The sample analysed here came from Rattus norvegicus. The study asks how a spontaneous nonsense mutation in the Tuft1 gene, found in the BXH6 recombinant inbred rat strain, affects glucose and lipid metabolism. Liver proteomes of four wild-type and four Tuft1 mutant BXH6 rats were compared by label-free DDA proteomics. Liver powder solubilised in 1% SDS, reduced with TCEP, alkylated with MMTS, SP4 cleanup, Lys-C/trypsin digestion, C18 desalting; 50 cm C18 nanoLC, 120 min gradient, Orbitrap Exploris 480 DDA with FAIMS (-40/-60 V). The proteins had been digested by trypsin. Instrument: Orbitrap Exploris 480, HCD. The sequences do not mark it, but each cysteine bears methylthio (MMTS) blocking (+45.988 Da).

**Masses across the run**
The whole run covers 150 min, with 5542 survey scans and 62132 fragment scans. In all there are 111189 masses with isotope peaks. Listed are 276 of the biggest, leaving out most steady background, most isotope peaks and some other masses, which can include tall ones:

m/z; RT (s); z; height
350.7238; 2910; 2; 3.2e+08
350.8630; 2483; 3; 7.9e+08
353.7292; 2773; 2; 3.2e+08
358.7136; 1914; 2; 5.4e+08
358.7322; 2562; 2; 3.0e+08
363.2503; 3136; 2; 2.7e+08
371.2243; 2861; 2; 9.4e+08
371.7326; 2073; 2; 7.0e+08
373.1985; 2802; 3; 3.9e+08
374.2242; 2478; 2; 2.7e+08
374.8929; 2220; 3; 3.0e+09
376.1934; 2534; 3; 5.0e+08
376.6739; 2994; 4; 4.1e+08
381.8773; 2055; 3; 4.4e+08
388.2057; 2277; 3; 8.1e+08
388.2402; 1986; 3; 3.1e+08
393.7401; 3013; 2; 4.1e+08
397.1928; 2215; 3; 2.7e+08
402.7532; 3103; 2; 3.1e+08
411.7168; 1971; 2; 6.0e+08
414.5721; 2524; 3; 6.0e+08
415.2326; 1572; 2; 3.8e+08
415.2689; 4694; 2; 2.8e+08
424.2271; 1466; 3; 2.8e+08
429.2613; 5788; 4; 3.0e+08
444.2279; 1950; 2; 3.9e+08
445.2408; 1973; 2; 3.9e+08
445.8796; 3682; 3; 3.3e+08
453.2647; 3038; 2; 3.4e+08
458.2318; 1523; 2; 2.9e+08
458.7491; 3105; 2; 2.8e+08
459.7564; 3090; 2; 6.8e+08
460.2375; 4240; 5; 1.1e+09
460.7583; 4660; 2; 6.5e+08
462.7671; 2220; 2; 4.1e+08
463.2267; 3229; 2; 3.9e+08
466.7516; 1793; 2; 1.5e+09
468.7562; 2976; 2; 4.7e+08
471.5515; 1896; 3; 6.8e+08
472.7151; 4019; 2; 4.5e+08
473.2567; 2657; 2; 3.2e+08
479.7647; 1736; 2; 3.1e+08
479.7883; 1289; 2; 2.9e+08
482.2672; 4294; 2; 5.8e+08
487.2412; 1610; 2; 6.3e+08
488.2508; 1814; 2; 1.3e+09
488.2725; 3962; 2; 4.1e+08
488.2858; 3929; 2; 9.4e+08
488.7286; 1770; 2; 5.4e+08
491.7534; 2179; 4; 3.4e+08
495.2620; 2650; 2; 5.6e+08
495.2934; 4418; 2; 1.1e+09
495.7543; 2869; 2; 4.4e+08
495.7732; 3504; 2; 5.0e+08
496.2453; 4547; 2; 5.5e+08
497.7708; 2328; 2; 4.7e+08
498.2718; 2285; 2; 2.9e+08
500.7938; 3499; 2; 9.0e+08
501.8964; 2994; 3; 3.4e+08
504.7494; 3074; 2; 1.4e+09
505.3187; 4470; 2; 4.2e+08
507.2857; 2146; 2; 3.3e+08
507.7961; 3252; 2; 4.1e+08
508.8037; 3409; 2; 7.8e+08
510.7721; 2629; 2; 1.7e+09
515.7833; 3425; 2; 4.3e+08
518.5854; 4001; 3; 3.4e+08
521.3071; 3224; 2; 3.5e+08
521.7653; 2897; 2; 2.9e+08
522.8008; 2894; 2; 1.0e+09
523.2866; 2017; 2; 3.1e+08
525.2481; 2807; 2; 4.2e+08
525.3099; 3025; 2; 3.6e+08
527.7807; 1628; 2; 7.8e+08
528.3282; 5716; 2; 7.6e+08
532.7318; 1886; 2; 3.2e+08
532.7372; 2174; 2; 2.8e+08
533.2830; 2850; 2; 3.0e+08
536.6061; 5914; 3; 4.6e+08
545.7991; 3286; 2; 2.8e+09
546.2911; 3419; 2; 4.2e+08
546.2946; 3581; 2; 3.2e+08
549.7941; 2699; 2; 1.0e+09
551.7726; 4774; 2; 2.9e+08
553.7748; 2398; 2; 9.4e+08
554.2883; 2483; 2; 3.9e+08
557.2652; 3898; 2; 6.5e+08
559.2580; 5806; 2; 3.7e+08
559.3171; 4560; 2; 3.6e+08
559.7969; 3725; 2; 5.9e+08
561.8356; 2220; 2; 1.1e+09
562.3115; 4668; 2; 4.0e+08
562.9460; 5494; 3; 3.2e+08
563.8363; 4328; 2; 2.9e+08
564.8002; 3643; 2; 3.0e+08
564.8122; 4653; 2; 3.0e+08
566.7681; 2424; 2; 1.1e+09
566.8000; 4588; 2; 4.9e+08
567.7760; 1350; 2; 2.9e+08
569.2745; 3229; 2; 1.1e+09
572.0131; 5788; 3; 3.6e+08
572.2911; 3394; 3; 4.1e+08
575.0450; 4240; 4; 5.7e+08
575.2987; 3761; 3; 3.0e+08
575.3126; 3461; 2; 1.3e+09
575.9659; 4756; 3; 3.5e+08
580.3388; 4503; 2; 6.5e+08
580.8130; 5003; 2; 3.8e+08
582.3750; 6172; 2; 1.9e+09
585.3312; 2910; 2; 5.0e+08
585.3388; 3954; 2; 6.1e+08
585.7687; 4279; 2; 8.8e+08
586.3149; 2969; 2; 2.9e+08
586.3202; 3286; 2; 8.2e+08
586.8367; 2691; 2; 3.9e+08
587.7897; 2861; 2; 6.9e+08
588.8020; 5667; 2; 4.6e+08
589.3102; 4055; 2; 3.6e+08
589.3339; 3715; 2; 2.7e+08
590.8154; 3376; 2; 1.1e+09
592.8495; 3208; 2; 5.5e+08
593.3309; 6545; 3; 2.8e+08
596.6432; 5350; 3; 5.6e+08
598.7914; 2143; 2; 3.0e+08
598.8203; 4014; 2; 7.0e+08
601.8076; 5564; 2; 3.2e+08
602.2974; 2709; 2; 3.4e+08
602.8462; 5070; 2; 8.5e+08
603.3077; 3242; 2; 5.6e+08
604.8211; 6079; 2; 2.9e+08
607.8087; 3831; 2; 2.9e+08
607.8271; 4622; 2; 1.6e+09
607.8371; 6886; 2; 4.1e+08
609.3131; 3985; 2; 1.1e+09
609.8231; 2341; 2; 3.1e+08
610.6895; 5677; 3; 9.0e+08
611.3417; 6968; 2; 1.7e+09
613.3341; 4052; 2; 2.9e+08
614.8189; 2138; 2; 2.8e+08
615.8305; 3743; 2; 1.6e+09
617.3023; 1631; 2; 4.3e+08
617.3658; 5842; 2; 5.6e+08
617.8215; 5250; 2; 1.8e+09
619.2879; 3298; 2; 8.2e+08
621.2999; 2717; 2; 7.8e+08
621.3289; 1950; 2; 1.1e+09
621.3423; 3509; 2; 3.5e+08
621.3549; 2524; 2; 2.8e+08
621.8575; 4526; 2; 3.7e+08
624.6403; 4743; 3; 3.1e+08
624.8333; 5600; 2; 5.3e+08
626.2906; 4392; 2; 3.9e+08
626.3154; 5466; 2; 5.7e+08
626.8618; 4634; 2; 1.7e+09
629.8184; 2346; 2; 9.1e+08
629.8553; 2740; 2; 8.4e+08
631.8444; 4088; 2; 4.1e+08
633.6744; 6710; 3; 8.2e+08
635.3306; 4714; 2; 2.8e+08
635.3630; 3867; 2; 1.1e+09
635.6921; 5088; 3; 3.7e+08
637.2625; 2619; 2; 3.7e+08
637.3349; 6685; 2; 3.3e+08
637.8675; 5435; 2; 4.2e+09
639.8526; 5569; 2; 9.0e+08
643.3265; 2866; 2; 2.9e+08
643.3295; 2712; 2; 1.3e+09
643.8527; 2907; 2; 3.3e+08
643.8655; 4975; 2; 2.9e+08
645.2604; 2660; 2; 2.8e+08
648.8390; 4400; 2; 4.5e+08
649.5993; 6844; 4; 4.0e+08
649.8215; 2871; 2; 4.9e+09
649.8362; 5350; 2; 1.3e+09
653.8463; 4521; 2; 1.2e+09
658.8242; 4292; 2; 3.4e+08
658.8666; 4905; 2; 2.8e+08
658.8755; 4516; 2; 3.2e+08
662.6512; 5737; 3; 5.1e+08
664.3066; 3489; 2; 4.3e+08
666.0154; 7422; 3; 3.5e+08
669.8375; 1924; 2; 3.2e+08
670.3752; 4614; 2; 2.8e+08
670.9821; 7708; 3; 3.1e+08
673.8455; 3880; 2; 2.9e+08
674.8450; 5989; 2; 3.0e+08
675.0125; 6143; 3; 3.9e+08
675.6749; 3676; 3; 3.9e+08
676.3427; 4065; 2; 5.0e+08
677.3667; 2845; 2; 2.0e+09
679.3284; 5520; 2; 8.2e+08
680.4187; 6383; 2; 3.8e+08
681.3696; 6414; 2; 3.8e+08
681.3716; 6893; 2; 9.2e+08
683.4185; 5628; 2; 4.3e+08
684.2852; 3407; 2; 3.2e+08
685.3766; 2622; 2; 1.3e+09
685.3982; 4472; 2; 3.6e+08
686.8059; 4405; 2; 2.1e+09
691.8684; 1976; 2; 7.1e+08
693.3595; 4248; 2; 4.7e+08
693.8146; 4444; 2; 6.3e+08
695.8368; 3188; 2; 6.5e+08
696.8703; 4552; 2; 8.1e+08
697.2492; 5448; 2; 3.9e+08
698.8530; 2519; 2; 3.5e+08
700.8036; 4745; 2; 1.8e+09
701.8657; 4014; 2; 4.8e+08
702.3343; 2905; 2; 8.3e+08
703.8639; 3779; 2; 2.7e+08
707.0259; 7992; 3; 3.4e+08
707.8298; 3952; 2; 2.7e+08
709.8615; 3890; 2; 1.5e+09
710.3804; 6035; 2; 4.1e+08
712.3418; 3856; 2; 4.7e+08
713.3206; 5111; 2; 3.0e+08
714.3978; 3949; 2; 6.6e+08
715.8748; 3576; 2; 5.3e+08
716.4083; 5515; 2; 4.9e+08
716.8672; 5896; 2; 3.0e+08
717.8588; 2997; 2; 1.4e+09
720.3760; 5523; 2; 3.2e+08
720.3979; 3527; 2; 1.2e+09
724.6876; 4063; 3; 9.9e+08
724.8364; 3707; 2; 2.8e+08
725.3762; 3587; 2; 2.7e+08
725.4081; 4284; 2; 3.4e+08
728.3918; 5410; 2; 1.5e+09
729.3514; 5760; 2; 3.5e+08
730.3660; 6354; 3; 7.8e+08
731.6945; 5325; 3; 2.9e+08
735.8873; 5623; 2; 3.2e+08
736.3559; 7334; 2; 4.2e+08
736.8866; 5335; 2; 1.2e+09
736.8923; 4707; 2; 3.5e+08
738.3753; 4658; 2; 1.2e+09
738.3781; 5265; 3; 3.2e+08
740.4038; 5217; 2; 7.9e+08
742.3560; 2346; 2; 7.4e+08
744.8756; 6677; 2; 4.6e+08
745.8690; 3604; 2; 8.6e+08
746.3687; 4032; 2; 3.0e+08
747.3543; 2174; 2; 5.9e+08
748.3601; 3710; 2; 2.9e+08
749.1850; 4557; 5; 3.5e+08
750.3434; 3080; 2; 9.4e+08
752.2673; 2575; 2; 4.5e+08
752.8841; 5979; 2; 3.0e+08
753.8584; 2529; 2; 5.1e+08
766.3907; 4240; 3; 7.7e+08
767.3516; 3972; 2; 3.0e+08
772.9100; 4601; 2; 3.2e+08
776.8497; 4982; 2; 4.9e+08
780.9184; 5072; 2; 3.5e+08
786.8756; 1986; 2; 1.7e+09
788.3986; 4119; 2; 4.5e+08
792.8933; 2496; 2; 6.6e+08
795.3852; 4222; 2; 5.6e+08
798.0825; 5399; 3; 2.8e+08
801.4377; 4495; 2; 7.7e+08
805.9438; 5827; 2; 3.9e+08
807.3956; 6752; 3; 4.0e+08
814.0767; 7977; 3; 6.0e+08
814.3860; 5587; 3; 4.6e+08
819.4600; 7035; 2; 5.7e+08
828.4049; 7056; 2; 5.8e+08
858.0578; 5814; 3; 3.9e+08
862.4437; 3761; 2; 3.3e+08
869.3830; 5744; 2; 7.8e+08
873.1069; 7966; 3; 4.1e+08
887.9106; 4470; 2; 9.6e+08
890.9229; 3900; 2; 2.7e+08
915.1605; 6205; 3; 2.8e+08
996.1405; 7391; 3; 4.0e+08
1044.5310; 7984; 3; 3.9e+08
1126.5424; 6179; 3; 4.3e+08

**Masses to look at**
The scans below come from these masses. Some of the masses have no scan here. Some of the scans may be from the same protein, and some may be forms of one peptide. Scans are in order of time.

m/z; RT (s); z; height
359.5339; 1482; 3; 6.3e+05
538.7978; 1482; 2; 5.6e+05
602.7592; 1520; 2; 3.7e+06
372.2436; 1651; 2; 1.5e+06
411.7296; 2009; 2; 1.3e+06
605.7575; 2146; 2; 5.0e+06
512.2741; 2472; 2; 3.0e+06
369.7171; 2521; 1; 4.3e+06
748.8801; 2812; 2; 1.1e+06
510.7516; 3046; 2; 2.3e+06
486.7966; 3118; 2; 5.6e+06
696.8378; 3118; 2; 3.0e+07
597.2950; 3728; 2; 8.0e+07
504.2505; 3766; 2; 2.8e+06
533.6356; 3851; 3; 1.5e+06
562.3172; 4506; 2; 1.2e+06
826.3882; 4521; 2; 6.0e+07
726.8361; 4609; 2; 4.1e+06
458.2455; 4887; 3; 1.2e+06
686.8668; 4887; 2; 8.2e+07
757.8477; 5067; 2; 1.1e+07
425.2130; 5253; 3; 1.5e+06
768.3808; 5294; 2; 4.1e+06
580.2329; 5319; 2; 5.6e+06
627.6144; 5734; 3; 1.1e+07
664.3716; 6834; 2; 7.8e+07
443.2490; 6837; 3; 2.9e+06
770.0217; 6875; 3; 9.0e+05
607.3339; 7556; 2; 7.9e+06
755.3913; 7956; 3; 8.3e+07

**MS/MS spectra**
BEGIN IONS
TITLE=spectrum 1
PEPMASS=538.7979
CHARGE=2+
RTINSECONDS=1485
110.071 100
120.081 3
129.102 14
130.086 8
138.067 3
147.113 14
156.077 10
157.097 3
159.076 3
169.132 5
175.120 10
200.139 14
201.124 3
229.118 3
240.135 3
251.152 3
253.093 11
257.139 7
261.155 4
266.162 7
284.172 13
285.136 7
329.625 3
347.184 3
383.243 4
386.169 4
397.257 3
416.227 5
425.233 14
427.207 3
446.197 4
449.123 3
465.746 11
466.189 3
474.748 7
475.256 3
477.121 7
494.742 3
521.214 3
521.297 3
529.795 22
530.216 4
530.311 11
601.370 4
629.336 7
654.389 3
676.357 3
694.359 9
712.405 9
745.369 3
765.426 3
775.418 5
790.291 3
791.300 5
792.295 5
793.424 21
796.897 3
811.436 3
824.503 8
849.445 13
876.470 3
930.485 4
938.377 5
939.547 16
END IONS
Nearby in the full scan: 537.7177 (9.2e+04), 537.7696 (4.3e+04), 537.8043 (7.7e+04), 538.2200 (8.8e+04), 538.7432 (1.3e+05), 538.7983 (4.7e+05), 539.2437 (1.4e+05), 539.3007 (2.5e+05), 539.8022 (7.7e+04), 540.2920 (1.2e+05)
Fragment annotation:
m/z 147.11: y1
m/z 284.17: y2
m/z 383.24: y3
m/z 654.39: y6
m/z 824.50: y8
m/z 253.09: b2
m/z 694.36: b7
m/z 793.42: b8
m/z 930.49: b9
m/z 465.75: b9^2
m/z 129.10: y1-H2O
m/z 130.09: y1-NH3
m/z 266.16: y2-H2O
m/z 775.42: b8-H2O
m/z 765.43: a8
m/z 529.80: prec-H2O^2
m/z 201.12: int TV
m/z 110.07: Imm-H
Possible peptides:
  HDGITVAVHK	0.99

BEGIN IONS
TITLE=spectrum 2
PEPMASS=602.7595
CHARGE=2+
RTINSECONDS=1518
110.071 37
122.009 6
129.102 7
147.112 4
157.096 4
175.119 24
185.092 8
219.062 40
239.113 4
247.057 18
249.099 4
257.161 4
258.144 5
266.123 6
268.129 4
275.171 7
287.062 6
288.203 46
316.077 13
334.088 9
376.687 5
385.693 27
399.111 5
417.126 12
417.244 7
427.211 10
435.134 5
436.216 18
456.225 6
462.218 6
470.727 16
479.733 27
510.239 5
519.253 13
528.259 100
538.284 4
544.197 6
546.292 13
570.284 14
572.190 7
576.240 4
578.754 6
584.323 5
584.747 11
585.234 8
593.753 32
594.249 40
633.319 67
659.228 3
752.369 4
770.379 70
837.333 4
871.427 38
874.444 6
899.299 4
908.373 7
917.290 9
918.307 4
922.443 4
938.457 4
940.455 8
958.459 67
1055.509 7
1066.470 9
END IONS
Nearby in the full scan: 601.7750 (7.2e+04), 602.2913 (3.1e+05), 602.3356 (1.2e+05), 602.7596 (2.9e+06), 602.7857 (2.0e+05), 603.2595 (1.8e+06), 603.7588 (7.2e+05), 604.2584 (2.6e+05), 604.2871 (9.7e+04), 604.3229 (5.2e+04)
Fragment annotation:
m/z 175.12: y1
m/z 288.20: y2
m/z 417.24: y3
m/z 546.29: y4
m/z 633.32: y5
m/z 770.38: y6
m/z 385.69: y6^2
m/z 871.43: y7
m/z 436.22: y7^2
m/z 958.46: y8
m/z 479.73: y8^2
m/z 1055.51: y9
m/z 528.26: y9^2
m/z 247.06: b2
m/z 334.09: b3
m/z 435.13: b4
m/z 572.19: b5
m/z 659.23: b6
m/z 752.37: y6-H2O
m/z 376.69: y6-H2O^2
m/z 427.21: y7-H2O^2
m/z 940.46: y8-H2O
m/z 470.73: y8-H2O^2
m/z 519.25: y9-H2O^2
m/z 316.08: b3-H2O
m/z 417.13: b4-H2O
m/z 899.30: b8-H2O
m/z 122.01: a1
m/z 219.06: a2
m/z 544.20: a5
m/z 593.75: prec-H2O^2
m/z 594.25: prec-NH3^2
m/z 157.10: int PS-CO
m/z 185.09: int PS
m/z 239.11: int TH
m/z 110.07: Imm-H
Possible peptides:
  CPSTHSEELR	0.99

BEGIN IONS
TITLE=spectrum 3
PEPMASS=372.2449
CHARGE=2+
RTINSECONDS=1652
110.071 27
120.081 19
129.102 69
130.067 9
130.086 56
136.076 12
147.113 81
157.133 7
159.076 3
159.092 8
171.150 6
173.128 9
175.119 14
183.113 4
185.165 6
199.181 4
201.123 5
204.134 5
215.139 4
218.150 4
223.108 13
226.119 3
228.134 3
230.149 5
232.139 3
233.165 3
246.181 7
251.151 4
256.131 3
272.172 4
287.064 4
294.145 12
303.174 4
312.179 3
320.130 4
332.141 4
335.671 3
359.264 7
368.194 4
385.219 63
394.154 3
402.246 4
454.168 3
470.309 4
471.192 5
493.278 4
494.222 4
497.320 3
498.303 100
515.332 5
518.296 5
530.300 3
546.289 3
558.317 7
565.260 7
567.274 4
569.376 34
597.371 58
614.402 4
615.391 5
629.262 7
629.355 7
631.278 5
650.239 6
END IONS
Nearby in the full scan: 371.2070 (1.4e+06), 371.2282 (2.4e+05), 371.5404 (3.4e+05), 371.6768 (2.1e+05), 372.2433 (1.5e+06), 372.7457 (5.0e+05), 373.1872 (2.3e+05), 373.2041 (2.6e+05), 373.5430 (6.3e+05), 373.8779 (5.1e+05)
Fragment annotation:
m/z 147.11: y1
m/z 246.18: y2
m/z 359.26: y3
m/z 385.22: b4
m/z 498.30: b5
m/z 597.37: b6
m/z 129.10: y1-H2O
m/z 130.09: y1-NH3
m/z 368.19: b4-NH3
m/z 470.31: a5
m/z 569.38: a6
Possible peptides:
  KGAQIVK	0.85

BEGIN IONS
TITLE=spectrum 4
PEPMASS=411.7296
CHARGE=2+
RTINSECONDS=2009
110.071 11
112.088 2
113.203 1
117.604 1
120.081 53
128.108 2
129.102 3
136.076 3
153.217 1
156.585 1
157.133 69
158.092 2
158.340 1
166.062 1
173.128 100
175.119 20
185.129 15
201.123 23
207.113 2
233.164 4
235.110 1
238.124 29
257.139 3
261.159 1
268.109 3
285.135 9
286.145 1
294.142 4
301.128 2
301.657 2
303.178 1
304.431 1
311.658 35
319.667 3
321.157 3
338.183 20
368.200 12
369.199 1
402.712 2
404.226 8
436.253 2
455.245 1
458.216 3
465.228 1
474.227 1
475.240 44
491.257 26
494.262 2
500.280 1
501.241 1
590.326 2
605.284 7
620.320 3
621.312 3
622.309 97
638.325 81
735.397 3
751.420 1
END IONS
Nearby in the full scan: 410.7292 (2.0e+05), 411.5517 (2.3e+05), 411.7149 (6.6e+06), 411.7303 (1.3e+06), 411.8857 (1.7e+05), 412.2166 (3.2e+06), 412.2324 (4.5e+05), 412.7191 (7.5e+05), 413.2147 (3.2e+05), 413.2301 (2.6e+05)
Fragment annotation:
m/z 175.12: y1
m/z 303.18: y2
m/z 404.23: y3
m/z 491.26: y4
m/z 638.33: y5
m/z 319.67: y5^2
m/z 185.13: b2
m/z 158.09: y1-NH3
m/z 474.23: y4-NH3
m/z 620.32: y5-H2O
m/z 157.13: a2
m/z 112.09: Imm-R-NH3
m/z 120.08: Imm-F
Possible peptides:
  AIFSTQR	0.99

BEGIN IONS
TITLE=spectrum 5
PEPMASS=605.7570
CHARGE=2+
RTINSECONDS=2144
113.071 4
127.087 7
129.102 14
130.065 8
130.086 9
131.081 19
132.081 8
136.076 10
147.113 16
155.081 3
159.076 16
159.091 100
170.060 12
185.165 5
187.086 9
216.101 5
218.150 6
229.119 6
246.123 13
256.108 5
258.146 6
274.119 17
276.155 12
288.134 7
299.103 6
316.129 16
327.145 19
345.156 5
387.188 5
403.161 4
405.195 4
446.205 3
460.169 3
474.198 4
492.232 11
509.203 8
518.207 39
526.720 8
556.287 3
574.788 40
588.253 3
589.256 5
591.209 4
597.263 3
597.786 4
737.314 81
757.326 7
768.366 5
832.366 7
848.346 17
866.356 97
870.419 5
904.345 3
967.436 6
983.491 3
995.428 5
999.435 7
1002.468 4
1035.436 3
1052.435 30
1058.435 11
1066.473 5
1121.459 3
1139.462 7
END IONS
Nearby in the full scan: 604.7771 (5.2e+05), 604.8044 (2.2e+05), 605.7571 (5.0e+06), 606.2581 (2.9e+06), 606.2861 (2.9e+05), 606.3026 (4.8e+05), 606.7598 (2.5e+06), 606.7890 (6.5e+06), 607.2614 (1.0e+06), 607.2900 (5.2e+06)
Fragment annotation:
m/z 147.11: y1
m/z 276.16: y2
m/z 405.20: y3
m/z 492.23: y4
m/z 737.31: y6
m/z 866.36: y7
m/z 1052.44: y8
m/z 526.72: y8^2
m/z 1139.46: y9
m/z 159.08: b2
m/z 345.16: b3
m/z 474.20: b4
m/z 129.10: y1-H2O
m/z 130.09: y1-NH3
m/z 258.15: y2-H2O
m/z 387.19: y3-H2O
m/z 848.35: y7-H2O
m/z 518.21: y8-NH3^2
m/z 1121.46: y9-H2O
m/z 327.15: b3-H2O
m/z 131.08: a2
m/z 446.21: a4
m/z 246.12: int SW-CO
m/z 256.11: int SW-H2O
m/z 274.12: int SW
m/z 288.13: int WE-CO
m/z 316.13: int WE
m/z 403.16: int SWE
m/z 460.17: int NSEE
m/z 159.09: Imm-W
Possible peptides:
  ASWEMNSEEK	0.99

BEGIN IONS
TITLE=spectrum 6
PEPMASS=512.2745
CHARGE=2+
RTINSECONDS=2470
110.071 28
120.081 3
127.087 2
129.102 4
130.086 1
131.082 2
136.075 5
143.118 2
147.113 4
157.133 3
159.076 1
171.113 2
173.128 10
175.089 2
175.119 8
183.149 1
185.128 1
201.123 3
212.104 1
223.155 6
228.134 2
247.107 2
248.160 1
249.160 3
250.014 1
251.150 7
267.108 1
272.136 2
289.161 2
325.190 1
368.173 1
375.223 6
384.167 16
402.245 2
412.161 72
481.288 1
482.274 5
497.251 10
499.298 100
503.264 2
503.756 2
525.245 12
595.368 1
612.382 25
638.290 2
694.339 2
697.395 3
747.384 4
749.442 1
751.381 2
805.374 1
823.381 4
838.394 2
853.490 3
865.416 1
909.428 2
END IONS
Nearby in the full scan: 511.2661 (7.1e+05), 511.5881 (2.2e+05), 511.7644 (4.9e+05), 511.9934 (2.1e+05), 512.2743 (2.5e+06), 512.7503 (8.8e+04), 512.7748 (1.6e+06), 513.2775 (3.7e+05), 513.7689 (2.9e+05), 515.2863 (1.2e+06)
Fragment annotation:
m/z 175.12: y1
m/z 289.16: y2
m/z 402.25: y3
m/z 251.15: b2
m/z 272.14: y2-NH3
m/z 223.16: a2
m/z 503.26: prec-H2O^2
m/z 503.76: prec-NH3^2
m/z 110.07: Imm-H
Possible peptides:
  HLQNEINR	0.90

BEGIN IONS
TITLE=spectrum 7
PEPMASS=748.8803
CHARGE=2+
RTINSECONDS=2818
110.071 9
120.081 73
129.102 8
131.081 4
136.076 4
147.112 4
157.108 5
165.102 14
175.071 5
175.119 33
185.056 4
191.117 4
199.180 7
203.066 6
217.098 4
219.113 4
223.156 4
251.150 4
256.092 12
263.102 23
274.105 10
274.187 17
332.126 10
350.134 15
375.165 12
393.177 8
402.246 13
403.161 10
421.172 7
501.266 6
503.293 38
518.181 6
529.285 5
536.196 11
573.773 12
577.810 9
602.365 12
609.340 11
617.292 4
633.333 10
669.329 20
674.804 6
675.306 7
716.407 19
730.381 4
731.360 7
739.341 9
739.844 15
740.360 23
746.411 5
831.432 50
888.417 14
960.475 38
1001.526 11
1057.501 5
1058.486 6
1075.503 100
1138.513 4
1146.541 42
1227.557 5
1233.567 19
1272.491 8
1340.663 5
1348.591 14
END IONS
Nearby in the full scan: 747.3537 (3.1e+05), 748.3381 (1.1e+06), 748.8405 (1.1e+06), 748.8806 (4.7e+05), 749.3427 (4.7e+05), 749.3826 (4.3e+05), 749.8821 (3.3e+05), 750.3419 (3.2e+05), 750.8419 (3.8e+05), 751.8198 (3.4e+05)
Fragment annotation:
m/z 175.12: y1
m/z 609.34: y5
m/z 1227.56: y10
m/z 1340.66: y11
m/z 888.42: b7
m/z 1138.51: b9
m/z 157.11: y1-H2O
m/z 1233.57: b10-H2O
m/z 617.29: b10-H2O^2
m/z 740.36: prec-NH3^2
m/z 136.08: Imm-Y
Possible peptides:
  RLPYNEDSYLAR	0.90

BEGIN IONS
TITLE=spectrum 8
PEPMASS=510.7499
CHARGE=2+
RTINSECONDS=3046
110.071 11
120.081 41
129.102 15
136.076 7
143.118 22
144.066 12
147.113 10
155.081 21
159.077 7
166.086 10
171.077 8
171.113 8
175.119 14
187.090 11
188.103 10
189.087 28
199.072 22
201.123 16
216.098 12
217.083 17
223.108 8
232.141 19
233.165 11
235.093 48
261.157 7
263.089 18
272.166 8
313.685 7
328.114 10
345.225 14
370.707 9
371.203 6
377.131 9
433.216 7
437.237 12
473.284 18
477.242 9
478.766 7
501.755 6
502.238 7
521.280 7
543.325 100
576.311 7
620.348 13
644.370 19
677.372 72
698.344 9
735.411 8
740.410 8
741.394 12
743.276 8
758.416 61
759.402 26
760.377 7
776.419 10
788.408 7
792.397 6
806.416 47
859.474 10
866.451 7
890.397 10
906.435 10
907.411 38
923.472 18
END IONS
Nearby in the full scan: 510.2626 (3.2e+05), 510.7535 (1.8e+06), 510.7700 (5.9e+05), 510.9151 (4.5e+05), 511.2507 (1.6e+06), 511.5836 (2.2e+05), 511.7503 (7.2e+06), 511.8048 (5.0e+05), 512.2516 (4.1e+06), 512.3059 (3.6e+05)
Fragment annotation:
m/z 175.12: y1
m/z 543.33: y5
m/z 272.17: y5^2
m/z 644.37: y6
m/z 758.42: y7
m/z 907.41: y8
m/z 263.09: b2
m/z 377.13: b3
m/z 313.69: y6-H2O^2
m/z 740.41: y7-H2O
m/z 741.39: y7-NH3
m/z 370.71: y7-H2O^2
m/z 235.09: a2
m/z 502.24: prec-NH3^2
Possible peptides:
  LCNTPLASR	0.90
Probable co-eluting peptide: DTEGFQIGR/2 at m/z 511.75, with b2 217.08, y2 232.14, y3 345.23, y4 473.28, y5 620.35, y6 677.37, y7 806.42

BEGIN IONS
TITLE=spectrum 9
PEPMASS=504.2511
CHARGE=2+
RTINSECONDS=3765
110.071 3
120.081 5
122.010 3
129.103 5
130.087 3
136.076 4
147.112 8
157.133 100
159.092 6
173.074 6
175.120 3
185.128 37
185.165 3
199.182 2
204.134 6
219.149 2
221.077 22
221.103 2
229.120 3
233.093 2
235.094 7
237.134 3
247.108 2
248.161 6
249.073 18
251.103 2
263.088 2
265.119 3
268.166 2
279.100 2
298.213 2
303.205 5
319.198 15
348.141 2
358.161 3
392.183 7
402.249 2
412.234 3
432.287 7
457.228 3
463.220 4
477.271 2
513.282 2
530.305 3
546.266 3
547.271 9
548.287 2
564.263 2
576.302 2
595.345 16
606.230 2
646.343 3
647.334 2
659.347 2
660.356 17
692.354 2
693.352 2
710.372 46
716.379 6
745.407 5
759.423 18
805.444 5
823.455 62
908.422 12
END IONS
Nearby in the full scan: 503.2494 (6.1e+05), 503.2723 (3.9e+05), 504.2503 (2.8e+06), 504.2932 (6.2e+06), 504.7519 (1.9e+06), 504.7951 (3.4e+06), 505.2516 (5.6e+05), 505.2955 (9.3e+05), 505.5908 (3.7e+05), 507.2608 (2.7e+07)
Fragment annotation:
m/z 147.11: y1
m/z 204.13: y2
m/z 303.21: y3
m/z 547.27: y5
m/z 660.36: y6
m/z 759.42: y7
m/z 908.42: y8
m/z 249.07: b2
m/z 348.14: b3
m/z 129.10: y1-H2O
m/z 130.09: y1-NH3
m/z 221.08: a2
m/z 358.16: int IDE
m/z 457.23: int VIDE
Possible peptides:
  VCVIDEVGK	0.99

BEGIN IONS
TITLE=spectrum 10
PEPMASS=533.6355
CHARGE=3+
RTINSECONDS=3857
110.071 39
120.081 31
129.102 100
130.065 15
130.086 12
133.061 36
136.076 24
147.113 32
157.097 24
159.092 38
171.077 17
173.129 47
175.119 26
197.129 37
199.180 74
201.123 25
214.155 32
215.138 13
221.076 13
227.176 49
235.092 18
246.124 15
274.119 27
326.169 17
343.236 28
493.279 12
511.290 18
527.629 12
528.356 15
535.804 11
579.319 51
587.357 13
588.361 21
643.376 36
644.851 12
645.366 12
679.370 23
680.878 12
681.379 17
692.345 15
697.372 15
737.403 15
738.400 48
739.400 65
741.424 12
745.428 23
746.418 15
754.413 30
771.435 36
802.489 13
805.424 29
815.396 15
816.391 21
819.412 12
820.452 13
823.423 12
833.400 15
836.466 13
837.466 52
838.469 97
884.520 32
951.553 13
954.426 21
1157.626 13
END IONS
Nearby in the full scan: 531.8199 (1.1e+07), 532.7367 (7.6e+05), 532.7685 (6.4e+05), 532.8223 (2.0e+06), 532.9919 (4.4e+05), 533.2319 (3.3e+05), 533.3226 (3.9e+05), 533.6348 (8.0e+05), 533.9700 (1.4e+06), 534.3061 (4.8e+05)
Fragment annotation:
m/z 147.11: y1
m/z 343.24: y3
m/z 528.36: y5
m/z 643.38: y6
m/z 771.44: y7
m/z 884.52: y8
m/z 535.80: y9^2
m/z 1157.63: y10
m/z 579.32: y10^2
m/z 679.37: y12^2
m/z 129.10: y1-H2O
m/z 130.09: y1-NH3
m/z 754.41: y7-NH3
m/z 326.17: b3-NH3
m/z 511.29: b5-H2O
m/z 697.37: b6-H2O
m/z 214.16: a2
m/z 527.63: prec-H2O^3
m/z 159.09: Imm-W
Possible peptides:
  QITVSWLQDGKPVK	0.99

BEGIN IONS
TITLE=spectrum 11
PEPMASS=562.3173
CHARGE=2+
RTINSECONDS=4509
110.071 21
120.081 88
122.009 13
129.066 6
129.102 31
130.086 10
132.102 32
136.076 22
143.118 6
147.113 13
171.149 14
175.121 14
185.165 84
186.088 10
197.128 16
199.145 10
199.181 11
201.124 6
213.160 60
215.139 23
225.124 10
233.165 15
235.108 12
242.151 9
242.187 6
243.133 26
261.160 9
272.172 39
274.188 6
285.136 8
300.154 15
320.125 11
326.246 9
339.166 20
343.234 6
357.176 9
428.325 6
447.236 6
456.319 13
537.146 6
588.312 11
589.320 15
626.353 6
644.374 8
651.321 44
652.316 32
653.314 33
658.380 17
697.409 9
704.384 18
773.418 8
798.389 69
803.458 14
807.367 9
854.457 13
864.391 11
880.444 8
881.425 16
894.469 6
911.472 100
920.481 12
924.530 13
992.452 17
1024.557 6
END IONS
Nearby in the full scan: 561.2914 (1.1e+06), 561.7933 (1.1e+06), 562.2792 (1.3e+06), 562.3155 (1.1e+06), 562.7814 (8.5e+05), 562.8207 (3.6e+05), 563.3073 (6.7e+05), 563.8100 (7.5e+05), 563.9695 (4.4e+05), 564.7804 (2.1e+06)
Fragment annotation:
m/z 175.12: y1
m/z 651.32: y5
m/z 798.39: y6
m/z 911.47: y7
m/z 1024.56: y8
m/z 213.16: b2
m/z 326.25: b3
m/z 447.24: y7-H2O^2
m/z 185.17: a2
m/z 120.08: Imm-F
Possible peptides:
  VILFSNQFR	0.99

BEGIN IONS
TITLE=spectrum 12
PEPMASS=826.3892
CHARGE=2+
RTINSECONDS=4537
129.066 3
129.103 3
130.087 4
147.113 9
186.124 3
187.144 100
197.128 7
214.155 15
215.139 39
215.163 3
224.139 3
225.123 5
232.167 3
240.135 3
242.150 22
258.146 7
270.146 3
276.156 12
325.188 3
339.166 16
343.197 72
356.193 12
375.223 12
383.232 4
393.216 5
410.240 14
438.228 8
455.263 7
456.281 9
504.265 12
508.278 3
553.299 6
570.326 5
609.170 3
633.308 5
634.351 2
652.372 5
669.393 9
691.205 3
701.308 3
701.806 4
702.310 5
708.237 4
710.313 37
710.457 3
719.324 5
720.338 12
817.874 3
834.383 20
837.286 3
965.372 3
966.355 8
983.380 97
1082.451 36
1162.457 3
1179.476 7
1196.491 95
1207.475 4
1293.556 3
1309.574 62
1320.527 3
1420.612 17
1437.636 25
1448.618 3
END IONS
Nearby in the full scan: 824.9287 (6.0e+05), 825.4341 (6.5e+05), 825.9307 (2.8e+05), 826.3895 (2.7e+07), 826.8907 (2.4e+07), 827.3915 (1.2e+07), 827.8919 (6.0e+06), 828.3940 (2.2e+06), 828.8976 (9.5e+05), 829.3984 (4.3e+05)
Fragment annotation:
m/z 147.11: y1
m/z 276.16: y2
m/z 375.22: y3
m/z 504.27: y4
m/z 633.31: y5
m/z 720.34: y6
m/z 834.38: y7
m/z 983.38: y8
m/z 1082.45: y9
m/z 1196.49: y10
m/z 1309.57: y11
m/z 1437.64: y12
m/z 719.32: y12^2
m/z 215.14: b2
m/z 343.20: b3
m/z 456.28: b4
m/z 570.33: b5
m/z 669.39: b6
m/z 129.10: y1-H2O
m/z 130.09: y1-NH3
m/z 258.15: y2-H2O
m/z 965.37: y8-H2O
m/z 966.36: y8-NH3
m/z 1420.61: y12-NH3
m/z 710.31: y12-H2O^2
m/z 197.13: b2-H2O
m/z 325.19: b3-H2O
m/z 553.30: b5-NH3
m/z 652.37: b6-NH3
m/z 187.14: a2
m/z 817.87: prec-NH3^2
m/z 214.16: int IQ-CO
m/z 242.15: int IQ
m/z 356.19: int QLN
m/z 455.26: int QLNV
Possible peptides:
  TIQLNVCNSEEVEK	0.99

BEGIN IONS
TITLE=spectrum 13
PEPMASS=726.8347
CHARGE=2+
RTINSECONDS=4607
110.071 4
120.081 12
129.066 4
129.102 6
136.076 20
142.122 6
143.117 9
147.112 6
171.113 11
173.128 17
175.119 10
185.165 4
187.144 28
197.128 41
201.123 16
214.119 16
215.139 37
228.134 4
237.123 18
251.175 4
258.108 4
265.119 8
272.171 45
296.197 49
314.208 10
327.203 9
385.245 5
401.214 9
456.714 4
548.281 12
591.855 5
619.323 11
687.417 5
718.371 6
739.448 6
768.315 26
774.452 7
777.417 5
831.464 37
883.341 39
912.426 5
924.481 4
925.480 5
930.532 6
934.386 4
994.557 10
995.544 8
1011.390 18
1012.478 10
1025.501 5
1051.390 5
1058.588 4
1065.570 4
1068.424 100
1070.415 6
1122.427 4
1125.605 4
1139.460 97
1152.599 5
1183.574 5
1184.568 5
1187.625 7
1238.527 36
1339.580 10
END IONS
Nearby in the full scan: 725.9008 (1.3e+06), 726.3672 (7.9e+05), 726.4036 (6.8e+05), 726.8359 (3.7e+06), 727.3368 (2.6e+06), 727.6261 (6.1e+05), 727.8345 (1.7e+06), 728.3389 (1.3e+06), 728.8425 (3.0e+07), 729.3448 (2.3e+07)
Fragment annotation:
m/z 175.12: y1
m/z 272.17: y2
m/z 401.21: y3
m/z 548.28: y4
m/z 619.32: y5
m/z 768.32: y6
m/z 883.34: y7
m/z 1068.42: y9
m/z 1139.46: y10
m/z 1238.53: y11
m/z 1339.58: y12
m/z 215.14: b2
m/z 314.21: b3
m/z 385.25: b4
m/z 1051.39: y9-NH3
m/z 1122.43: y10-NH3
m/z 197.13: b2-H2O
m/z 296.20: b3-H2O
m/z 187.14: a2
m/z 129.07: int AG
m/z 143.12: int VA-CO
m/z 171.11: int VA
m/z 173.13: int TV-CO
m/z 201.12: int TV
m/z 228.13: int VAG
m/z 120.08: Imm-F
Possible peptides:
  ITVAGQDCAFEPR	0.99

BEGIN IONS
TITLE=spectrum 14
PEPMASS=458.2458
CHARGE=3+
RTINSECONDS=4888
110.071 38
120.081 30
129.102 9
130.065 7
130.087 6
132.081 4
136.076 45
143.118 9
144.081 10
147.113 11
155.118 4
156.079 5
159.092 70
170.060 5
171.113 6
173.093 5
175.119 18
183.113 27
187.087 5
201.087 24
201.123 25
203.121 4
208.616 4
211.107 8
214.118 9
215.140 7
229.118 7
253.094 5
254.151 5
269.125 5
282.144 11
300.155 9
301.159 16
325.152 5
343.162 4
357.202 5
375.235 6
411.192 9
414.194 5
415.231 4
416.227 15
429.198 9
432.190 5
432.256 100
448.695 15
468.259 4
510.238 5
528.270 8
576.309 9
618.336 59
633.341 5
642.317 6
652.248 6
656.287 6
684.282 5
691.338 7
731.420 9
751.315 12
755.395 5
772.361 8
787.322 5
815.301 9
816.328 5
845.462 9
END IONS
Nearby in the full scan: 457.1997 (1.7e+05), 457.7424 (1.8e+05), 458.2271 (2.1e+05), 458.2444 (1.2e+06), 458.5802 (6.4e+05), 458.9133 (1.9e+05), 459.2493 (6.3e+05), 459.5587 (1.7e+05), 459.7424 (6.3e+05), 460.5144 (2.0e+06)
Fragment annotation:
m/z 175.12: y1
m/z 375.24: y3
m/z 432.26: y4
m/z 618.34: y5
m/z 731.42: y6
m/z 845.46: y7
m/z 229.12: b2
m/z 300.16: b3
m/z 429.20: b4
m/z 528.27: b5
m/z 755.40: b7
m/z 415.23: y4-NH3
m/z 301.16: y5-NH3^2
m/z 211.11: b2-H2O
m/z 282.14: b3-H2O
m/z 411.19: b4-H2O
m/z 201.12: a2
m/z 143.12: int VA-CO
m/z 171.11: int VA
m/z 173.09: int AE-CO
m/z 201.09: int AE
m/z 214.12: int VN
m/z 325.15: int EVN-H2O
m/z 343.16: int EVN
m/z 159.09: Imm-W
Possible peptides:
  EVAEVNLWGTVR	0.99

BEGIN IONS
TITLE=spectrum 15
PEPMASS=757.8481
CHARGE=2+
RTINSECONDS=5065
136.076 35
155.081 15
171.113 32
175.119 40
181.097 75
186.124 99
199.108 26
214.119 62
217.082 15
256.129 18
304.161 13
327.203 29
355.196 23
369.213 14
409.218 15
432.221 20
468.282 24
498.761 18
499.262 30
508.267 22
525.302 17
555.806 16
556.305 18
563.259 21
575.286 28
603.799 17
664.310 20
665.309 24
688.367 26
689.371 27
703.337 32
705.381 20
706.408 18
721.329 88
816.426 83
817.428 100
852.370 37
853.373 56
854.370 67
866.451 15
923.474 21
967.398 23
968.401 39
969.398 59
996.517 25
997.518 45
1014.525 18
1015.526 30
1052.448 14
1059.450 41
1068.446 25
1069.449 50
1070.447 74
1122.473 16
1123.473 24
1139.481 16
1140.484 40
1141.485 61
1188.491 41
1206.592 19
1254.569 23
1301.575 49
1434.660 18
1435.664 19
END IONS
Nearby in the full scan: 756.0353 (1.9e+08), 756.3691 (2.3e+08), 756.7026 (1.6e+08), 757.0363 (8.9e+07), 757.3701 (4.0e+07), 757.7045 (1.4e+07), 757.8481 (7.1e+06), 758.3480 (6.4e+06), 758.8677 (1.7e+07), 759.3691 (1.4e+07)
Fragment annotation:
m/z 508.27: y4
m/z 1059.45: y9
m/z 1188.49: y10
m/z 1301.58: y11
m/z 214.12: b2
m/z 327.20: b3
m/z 186.12: a2
m/z 136.08: Imm-Y
Possible peptides:
  NVLEGSDEYLVCK	0.90

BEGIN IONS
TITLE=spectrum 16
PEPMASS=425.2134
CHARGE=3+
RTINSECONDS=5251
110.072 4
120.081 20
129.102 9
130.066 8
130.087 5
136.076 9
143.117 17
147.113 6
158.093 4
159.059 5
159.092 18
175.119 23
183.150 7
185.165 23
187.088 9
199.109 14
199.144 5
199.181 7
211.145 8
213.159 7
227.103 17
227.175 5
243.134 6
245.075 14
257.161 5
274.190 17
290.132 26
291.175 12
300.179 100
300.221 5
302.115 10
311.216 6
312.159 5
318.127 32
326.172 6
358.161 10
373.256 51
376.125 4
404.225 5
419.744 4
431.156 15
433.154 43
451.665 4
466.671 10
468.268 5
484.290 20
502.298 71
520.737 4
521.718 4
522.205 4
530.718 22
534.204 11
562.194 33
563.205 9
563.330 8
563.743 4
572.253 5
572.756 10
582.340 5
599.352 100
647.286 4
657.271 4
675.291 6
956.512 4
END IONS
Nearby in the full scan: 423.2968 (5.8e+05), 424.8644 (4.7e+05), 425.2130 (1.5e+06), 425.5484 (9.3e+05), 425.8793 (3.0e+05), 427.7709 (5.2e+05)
Fragment annotation:
m/z 175.12: y1
m/z 274.19: y2
m/z 373.26: y3
m/z 502.30: y4
m/z 599.35: y5
m/z 300.18: y5^2
m/z 956.51: y8
m/z 318.13: b2
m/z 433.15: b3
m/z 562.19: b4
m/z 158.09: y1-NH3
m/z 257.16: y2-NH3
m/z 484.29: y4-H2O
m/z 291.18: y5-H2O^2
m/z 657.27: b5-H2O
m/z 290.13: a2
m/z 534.20: a4
m/z 183.15: int LP-CO
m/z 199.11: int PE-CO
m/z 199.14: int VV
m/z 211.15: int LP
m/z 227.10: int PE
m/z 243.13: int EL
m/z 245.08: int DE
m/z 302.12: int WD
m/z 326.17: int PEV
m/z 358.16: int DEL
m/z 431.16: int WDE
m/z 159.09: Imm-W
Possible peptides:
  MWDELPEVVR	0.99

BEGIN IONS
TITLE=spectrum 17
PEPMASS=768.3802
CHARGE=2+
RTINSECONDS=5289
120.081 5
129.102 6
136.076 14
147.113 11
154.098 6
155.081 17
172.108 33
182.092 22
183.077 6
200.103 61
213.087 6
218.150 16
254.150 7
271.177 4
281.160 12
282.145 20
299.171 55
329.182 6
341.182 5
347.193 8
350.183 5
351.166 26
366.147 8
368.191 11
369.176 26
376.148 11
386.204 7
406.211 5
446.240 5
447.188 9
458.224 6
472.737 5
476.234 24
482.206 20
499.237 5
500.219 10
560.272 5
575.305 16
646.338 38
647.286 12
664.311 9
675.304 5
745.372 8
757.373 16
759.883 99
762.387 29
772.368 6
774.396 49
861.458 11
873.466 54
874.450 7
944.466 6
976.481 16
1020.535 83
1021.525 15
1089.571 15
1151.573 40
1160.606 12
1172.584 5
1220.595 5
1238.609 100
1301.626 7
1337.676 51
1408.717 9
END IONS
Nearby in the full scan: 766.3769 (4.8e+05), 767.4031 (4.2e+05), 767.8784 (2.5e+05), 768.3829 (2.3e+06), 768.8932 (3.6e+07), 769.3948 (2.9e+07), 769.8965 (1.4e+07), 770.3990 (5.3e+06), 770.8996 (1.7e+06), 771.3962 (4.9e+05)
Fragment annotation:
m/z 147.11: y1
m/z 218.15: y2
m/z 347.19: y3
m/z 476.23: y4
m/z 575.31: y5
m/z 646.34: y6
m/z 774.40: y7
m/z 873.47: y8
m/z 1020.54: y9
m/z 183.08: b2
m/z 282.15: b3
m/z 369.18: b4
m/z 129.10: y1-H2O
m/z 329.18: y3-H2O
m/z 458.22: y4-H2O
m/z 757.37: y7-NH3
m/z 351.17: b4-H2O
m/z 155.08: a2
m/z 254.15: a3
m/z 341.18: a4
m/z 299.17: int VQA
m/z 446.24: int FVQA
m/z 120.08: Imm-F
Possible peptides:
  [Gln->pyro-Glu]-QAVSM[Oxidation]FVQAVEEAK	0.99

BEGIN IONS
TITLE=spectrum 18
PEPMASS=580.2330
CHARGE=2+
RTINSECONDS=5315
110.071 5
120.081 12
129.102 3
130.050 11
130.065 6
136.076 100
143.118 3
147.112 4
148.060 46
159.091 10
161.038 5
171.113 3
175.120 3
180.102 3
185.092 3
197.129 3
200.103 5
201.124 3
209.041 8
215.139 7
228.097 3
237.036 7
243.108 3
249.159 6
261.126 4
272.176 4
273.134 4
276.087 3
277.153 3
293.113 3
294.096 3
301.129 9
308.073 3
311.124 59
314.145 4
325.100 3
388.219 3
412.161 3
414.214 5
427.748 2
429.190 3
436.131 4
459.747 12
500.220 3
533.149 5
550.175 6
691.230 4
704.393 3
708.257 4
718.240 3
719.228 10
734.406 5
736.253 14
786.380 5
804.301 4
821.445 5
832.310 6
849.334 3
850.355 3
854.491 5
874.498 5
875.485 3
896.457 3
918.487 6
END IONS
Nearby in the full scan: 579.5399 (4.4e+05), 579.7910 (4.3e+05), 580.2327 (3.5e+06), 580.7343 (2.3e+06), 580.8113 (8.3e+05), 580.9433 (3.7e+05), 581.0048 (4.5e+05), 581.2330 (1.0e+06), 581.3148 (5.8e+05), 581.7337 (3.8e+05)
Fragment annotation:
m/z 148.06: y1
m/z 311.12: y2
m/z 237.04: b2
m/z 308.07: b3
m/z 436.13: b4
m/z 550.18: b5
m/z 736.25: b6
m/z 849.33: b7
m/z 130.05: y1-H2O
m/z 293.11: y2-H2O
m/z 533.15: b5-NH3
m/z 718.24: b6-H2O
m/z 719.23: b6-NH3
m/z 832.31: b7-NH3
m/z 209.04: a2
m/z 708.26: a6
m/z 200.10: int AQ
m/z 243.11: int QN
m/z 249.16: int IY-CO
m/z 273.13: int NW-CO
m/z 277.15: int IY
m/z 301.13: int NW
m/z 314.15: int AQN
m/z 414.21: int NWI
m/z 429.19: int QNW
m/z 136.08: Imm-Y
m/z 159.09: Imm-W
Possible peptides:
  SCAQNWIYE	0.99

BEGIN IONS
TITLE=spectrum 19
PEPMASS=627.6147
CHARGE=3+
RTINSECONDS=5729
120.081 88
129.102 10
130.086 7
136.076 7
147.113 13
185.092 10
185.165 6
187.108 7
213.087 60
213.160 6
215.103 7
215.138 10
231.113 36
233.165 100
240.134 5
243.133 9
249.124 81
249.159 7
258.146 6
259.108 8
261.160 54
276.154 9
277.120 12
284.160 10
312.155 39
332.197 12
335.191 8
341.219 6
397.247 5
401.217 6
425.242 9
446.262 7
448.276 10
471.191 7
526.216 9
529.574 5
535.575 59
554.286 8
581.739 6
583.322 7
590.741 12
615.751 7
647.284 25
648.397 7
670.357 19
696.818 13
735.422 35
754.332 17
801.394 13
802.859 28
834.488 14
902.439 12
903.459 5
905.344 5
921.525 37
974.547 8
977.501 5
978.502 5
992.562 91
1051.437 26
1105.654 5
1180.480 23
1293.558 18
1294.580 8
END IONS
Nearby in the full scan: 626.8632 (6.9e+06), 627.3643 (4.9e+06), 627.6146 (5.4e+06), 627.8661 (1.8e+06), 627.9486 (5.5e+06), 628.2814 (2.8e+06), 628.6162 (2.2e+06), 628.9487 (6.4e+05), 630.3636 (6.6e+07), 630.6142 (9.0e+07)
Fragment annotation:
m/z 147.11: y1
m/z 276.15: y2
m/z 446.26: y4
m/z 583.32: y5
m/z 670.36: y6
m/z 801.39: y7
m/z 902.44: y8
m/z 1051.44: y9
m/z 526.22: y9^2
m/z 1180.48: y10
m/z 590.74: y10^2
m/z 1293.56: y11
m/z 647.28: y11^2
m/z 696.82: y12^2
m/z 754.33: y13^2
m/z 802.86: y14^2
m/z 535.58: y14^3
m/z 277.12: b2
m/z 129.10: y1-H2O
m/z 130.09: y1-NH3
m/z 258.15: y2-H2O
m/z 581.74: y10-H2O^2
m/z 259.11: b2-H2O
m/z 471.19: b4-H2O
m/z 249.12: a2
m/z 312.16: int PDV
m/z 425.24: int PDVL
m/z 554.29: int PDVLE
m/z 120.08: Imm-F
Possible peptides:
  EFPDVLECTMSHAVEK	0.99
Probable co-eluting peptide: FLASVSTVLTSK/2 at m/z 626.86, with b2 261.16, b3 332.20, y3 335.19, y4 448.28, y7 735.42, y8 834.49, y9 921.53, y10 992.56

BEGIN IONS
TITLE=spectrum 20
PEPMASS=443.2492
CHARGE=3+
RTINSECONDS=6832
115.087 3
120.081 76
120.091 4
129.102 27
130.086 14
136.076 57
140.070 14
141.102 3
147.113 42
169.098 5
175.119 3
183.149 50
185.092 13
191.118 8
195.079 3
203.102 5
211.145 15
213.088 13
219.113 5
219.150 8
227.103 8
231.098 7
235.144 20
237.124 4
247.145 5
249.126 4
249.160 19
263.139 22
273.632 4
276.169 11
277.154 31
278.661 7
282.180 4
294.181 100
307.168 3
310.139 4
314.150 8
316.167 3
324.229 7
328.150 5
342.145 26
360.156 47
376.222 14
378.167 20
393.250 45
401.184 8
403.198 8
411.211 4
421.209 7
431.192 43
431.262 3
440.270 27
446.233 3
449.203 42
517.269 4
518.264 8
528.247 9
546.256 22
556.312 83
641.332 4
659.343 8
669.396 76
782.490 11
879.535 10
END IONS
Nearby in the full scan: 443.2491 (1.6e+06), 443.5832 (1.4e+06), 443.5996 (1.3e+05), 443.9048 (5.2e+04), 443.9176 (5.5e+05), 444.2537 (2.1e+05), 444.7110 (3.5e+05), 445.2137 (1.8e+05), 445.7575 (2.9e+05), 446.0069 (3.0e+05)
Fragment annotation:
m/z 147.11: y1
m/z 294.18: y2
m/z 393.25: y3
m/z 556.31: y4
m/z 278.66: y4^2
m/z 669.40: y5
m/z 879.54: y7
m/z 440.27: y7^2
m/z 231.10: b2
m/z 378.17: b3
m/z 449.20: b4
m/z 546.26: b5
m/z 659.34: b6
m/z 129.10: y1-H2O
m/z 130.09: y1-NH3
m/z 276.17: y2-H2O
m/z 277.15: y2-NH3
m/z 376.22: y3-NH3
m/z 213.09: b2-H2O
m/z 360.16: b3-H2O
m/z 431.19: b4-H2O
m/z 528.25: b5-H2O
m/z 641.33: b6-H2O
m/z 203.10: a2
m/z 421.21: a4
m/z 518.26: a5
m/z 141.10: int AP-CO
m/z 169.10: int AP
m/z 183.15: int PI-CO
m/z 191.12: int FA-CO
m/z 211.15: int PI
m/z 219.11: int FA
m/z 219.15: int VF-CO
m/z 235.14: int YV-CO
m/z 247.15: int VF
m/z 263.14: int YV
m/z 282.18: int API
m/z 316.17: int FAP
m/z 324.23: int PIL
m/z 120.08: Imm-F
m/z 136.08: Imm-Y
Possible peptides:
  ETFAPILYVFK	0.99

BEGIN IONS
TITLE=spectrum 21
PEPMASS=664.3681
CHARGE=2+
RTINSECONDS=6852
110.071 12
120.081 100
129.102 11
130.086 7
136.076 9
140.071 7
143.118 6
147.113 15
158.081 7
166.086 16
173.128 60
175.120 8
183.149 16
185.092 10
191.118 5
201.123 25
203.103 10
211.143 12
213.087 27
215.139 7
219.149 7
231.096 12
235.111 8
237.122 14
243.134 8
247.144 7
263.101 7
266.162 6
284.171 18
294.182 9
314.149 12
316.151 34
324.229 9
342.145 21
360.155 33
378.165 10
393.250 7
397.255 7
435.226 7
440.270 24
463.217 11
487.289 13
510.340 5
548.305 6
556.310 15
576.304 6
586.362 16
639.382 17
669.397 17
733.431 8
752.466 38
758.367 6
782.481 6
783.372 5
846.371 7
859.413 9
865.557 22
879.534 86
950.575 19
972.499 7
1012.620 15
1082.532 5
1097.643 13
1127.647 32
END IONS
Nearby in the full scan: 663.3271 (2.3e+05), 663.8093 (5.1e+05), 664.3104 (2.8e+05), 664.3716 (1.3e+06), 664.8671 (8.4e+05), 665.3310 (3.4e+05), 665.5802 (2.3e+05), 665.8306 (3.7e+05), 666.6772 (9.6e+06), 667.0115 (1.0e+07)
Same neutral mass as scan 20, at another charge and at about the same time. Recurring here: scan 20's b3, y1, y2, y3, y4, y5, y7 and y7^2.
Fragment annotation:
m/z 147.11: y1
m/z 294.18: y2
m/z 393.25: y3
m/z 556.31: y4
m/z 669.40: y5
m/z 782.48: y6
m/z 879.53: y7
m/z 440.27: y7^2
m/z 950.58: y8
m/z 1097.64: y9
m/z 231.10: b2
m/z 378.17: b3
m/z 129.10: y1-H2O
m/z 130.09: y1-NH3
m/z 213.09: b2-H2O
m/z 360.16: b3-H2O
m/z 203.10: a2
m/z 183.15: int PI-CO
m/z 211.14: int PI
m/z 219.15: int VF-CO
m/z 247.14: int VF
m/z 324.23: int PIL
m/z 487.29: int PILY
m/z 586.36: int PILYV
m/z 733.43: int PILYVF
m/z 120.08: Imm-F
m/z 136.08: Imm-Y
Possible peptides:
  ETFAPILYVFK	0.99
Probable co-eluting peptide: SLDFLIELLHK/2 at m/z 664.39, with b2 201.12, y2 284.17, b3 316.15, y3 397.26, b4 463.22, y4 510.34, b5 576.30, y5 639.38, y6 752.47, y8 1012.62, y9 1127.65

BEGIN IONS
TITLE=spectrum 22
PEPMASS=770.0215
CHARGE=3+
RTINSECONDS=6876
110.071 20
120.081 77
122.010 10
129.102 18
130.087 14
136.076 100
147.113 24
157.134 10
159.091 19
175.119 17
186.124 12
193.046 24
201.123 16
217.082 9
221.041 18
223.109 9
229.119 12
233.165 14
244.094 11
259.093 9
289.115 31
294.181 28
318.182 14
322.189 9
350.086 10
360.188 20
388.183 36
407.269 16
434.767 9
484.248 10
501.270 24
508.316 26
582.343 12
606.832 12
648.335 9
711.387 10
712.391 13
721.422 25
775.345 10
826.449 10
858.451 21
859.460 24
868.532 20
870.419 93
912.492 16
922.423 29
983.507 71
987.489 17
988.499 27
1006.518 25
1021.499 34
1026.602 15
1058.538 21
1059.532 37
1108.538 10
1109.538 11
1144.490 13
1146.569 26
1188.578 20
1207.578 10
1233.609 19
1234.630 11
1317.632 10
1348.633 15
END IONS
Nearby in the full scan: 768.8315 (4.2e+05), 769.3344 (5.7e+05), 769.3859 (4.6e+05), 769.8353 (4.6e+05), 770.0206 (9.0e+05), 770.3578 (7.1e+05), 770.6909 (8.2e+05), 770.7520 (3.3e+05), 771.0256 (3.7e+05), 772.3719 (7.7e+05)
Fragment annotation:
m/z 147.11: y1
m/z 294.18: y2
m/z 407.27: y3
m/z 508.32: y4
m/z 721.42: y6
m/z 870.42: y7
m/z 983.51: y8
m/z 1146.57: y9
m/z 1233.61: y10
m/z 1348.63: y11
m/z 289.12: b3
m/z 388.18: b4
m/z 501.27: b5
m/z 129.10: y1-H2O
m/z 130.09: y1-NH3
m/z 484.25: b5-NH3
m/z 1144.49: b11-H2O
m/z 360.19: a4
m/z 201.12: int LS
m/z 217.08: int SE
m/z 244.09: int DQ
m/z 120.08: Imm-F
m/z 136.08: Imm-Y
Possible peptides:
  SSNVLSEDQDSYLCNVTLFK	0.99
Probable co-eluting peptide: ACEEAEFELFFR/2 at m/z 768.83, with y1 175.12, b2 221.04, y2 322.19, b3 350.09, y4 582.34, y5 711.39, y6 858.45, y7 987.49, y8 1058.54

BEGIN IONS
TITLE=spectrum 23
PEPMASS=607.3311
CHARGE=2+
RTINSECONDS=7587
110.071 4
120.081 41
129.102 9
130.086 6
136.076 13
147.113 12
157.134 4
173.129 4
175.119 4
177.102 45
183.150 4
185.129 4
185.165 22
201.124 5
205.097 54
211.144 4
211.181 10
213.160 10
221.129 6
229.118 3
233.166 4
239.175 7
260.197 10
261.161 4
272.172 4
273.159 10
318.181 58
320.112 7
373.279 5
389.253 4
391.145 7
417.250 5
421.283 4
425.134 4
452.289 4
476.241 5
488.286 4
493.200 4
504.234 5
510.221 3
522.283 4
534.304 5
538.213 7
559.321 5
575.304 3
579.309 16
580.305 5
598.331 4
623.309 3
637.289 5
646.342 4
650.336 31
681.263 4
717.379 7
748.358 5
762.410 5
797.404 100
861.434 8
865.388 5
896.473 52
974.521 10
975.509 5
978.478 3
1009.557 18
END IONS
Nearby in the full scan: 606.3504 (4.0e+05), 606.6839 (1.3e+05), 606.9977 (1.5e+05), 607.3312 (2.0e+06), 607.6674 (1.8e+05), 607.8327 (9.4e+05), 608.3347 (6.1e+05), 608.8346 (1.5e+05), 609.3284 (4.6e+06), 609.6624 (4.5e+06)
Fragment annotation:
m/z 147.11: y1
m/z 260.20: y2
m/z 373.28: y3
m/z 522.28: y4
m/z 650.34: y6
m/z 797.40: y7
m/z 896.47: y8
m/z 1009.56: y9
m/z 205.10: b2
m/z 318.18: b3
m/z 417.25: b4
m/z 129.10: y1-H2O
m/z 130.09: y1-NH3
m/z 177.10: a2
m/z 389.25: a4
m/z 185.17: int LV-CO
m/z 213.16: int LV
m/z 233.17: int FL-CO
m/z 261.16: int FL
m/z 320.11: int GCL
m/z 391.15: int AGCL
m/z 425.13: int FAGC
m/z 120.08: Imm-F
Possible peptides:
  GFLVFAGCLLK	0.99

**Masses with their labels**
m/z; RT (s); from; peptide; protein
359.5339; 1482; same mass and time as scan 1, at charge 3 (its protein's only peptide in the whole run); HDGITVAVHK; Lamtor5 (rests on one peptide)
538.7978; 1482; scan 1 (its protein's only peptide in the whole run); HDGITVAVHK; Lamtor5 (rests on one peptide)
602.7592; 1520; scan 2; CPSTHSEELR; Gclm
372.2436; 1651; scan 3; KGAQIVK; Ank1
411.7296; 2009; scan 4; AIFSTQR; Gys2
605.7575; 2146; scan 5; ASWEMNSEEK; Fkbp4
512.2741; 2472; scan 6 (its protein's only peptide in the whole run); HLQNEINR; Sacs (rests on one peptide)
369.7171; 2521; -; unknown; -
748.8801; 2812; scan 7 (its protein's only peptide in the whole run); RLPYNEDSYLAR; Fads6 (rests on one peptide)
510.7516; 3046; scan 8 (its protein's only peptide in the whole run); LCNTPLASR; Zfpl1 (rests on one peptide)
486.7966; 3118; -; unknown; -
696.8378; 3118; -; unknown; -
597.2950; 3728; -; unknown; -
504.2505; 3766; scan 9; VCVIDEVGK; Ntpcr
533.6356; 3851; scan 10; QITVSWLQDGKPVK; Igh-6
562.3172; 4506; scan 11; VILFSNQFR; Cab39l
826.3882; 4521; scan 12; TIQLNVCNSEEVEK; Bdh1
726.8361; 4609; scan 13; ITVAGQDCAFEPR; Plxnb2
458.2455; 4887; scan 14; EVAEVNLWGTVR; Bdh1
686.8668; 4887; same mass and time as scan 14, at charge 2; EVAEVNLWGTVR; Bdh1
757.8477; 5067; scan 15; NVLEGSDEYLVCK; Igh-6
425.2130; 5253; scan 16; MWDELPEVVR; Bdh1
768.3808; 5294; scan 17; [Gln->pyro-Glu]-QAVSM[Oxidation]FVQAVEEAK; Aldh7a1
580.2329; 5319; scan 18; SCAQNWIYE; Nme1
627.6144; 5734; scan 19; EFPDVLECTMSHAVEK; Gclm
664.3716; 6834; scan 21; ETFAPILYVFK; Aldh7a1
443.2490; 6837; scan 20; ETFAPILYVFK; Aldh7a1
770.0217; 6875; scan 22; SSNVLSEDQDSYLCNVTLFK; Atp6v1c1
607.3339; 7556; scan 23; GFLVFAGCLLK; Bdh1
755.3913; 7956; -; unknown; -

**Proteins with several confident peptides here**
- Scans 2 and 19: 2 peptides of Glutamate--cysteine ligase regulatory subunit (Gclm, P48508). These scans cover residues 35-44 and 65-80 of its 274 residues.
- Scans 10 and 15: 2 peptides of Igh-6 protein (Igh-6, Q569B3). These scans cover residues 219-231 and 286-299 of its 617 residues.
- Scans 12, 14, 16 and 23: 4 peptides of D-beta-hydroxybutyrate dehydrogenase, mitochondrial (Bdh1, P29147). These scans cover residues 79-89, 109-122, 163-174 and 260-269 of its 343 residues.
- Scans 17, 20 and 21: 2 peptides of Alpha-aminoadipic semialdehyde dehydrogenase (Aldh7a1, Q64057). These scans cover residues 376-389 and 427-437 of its 539 residues.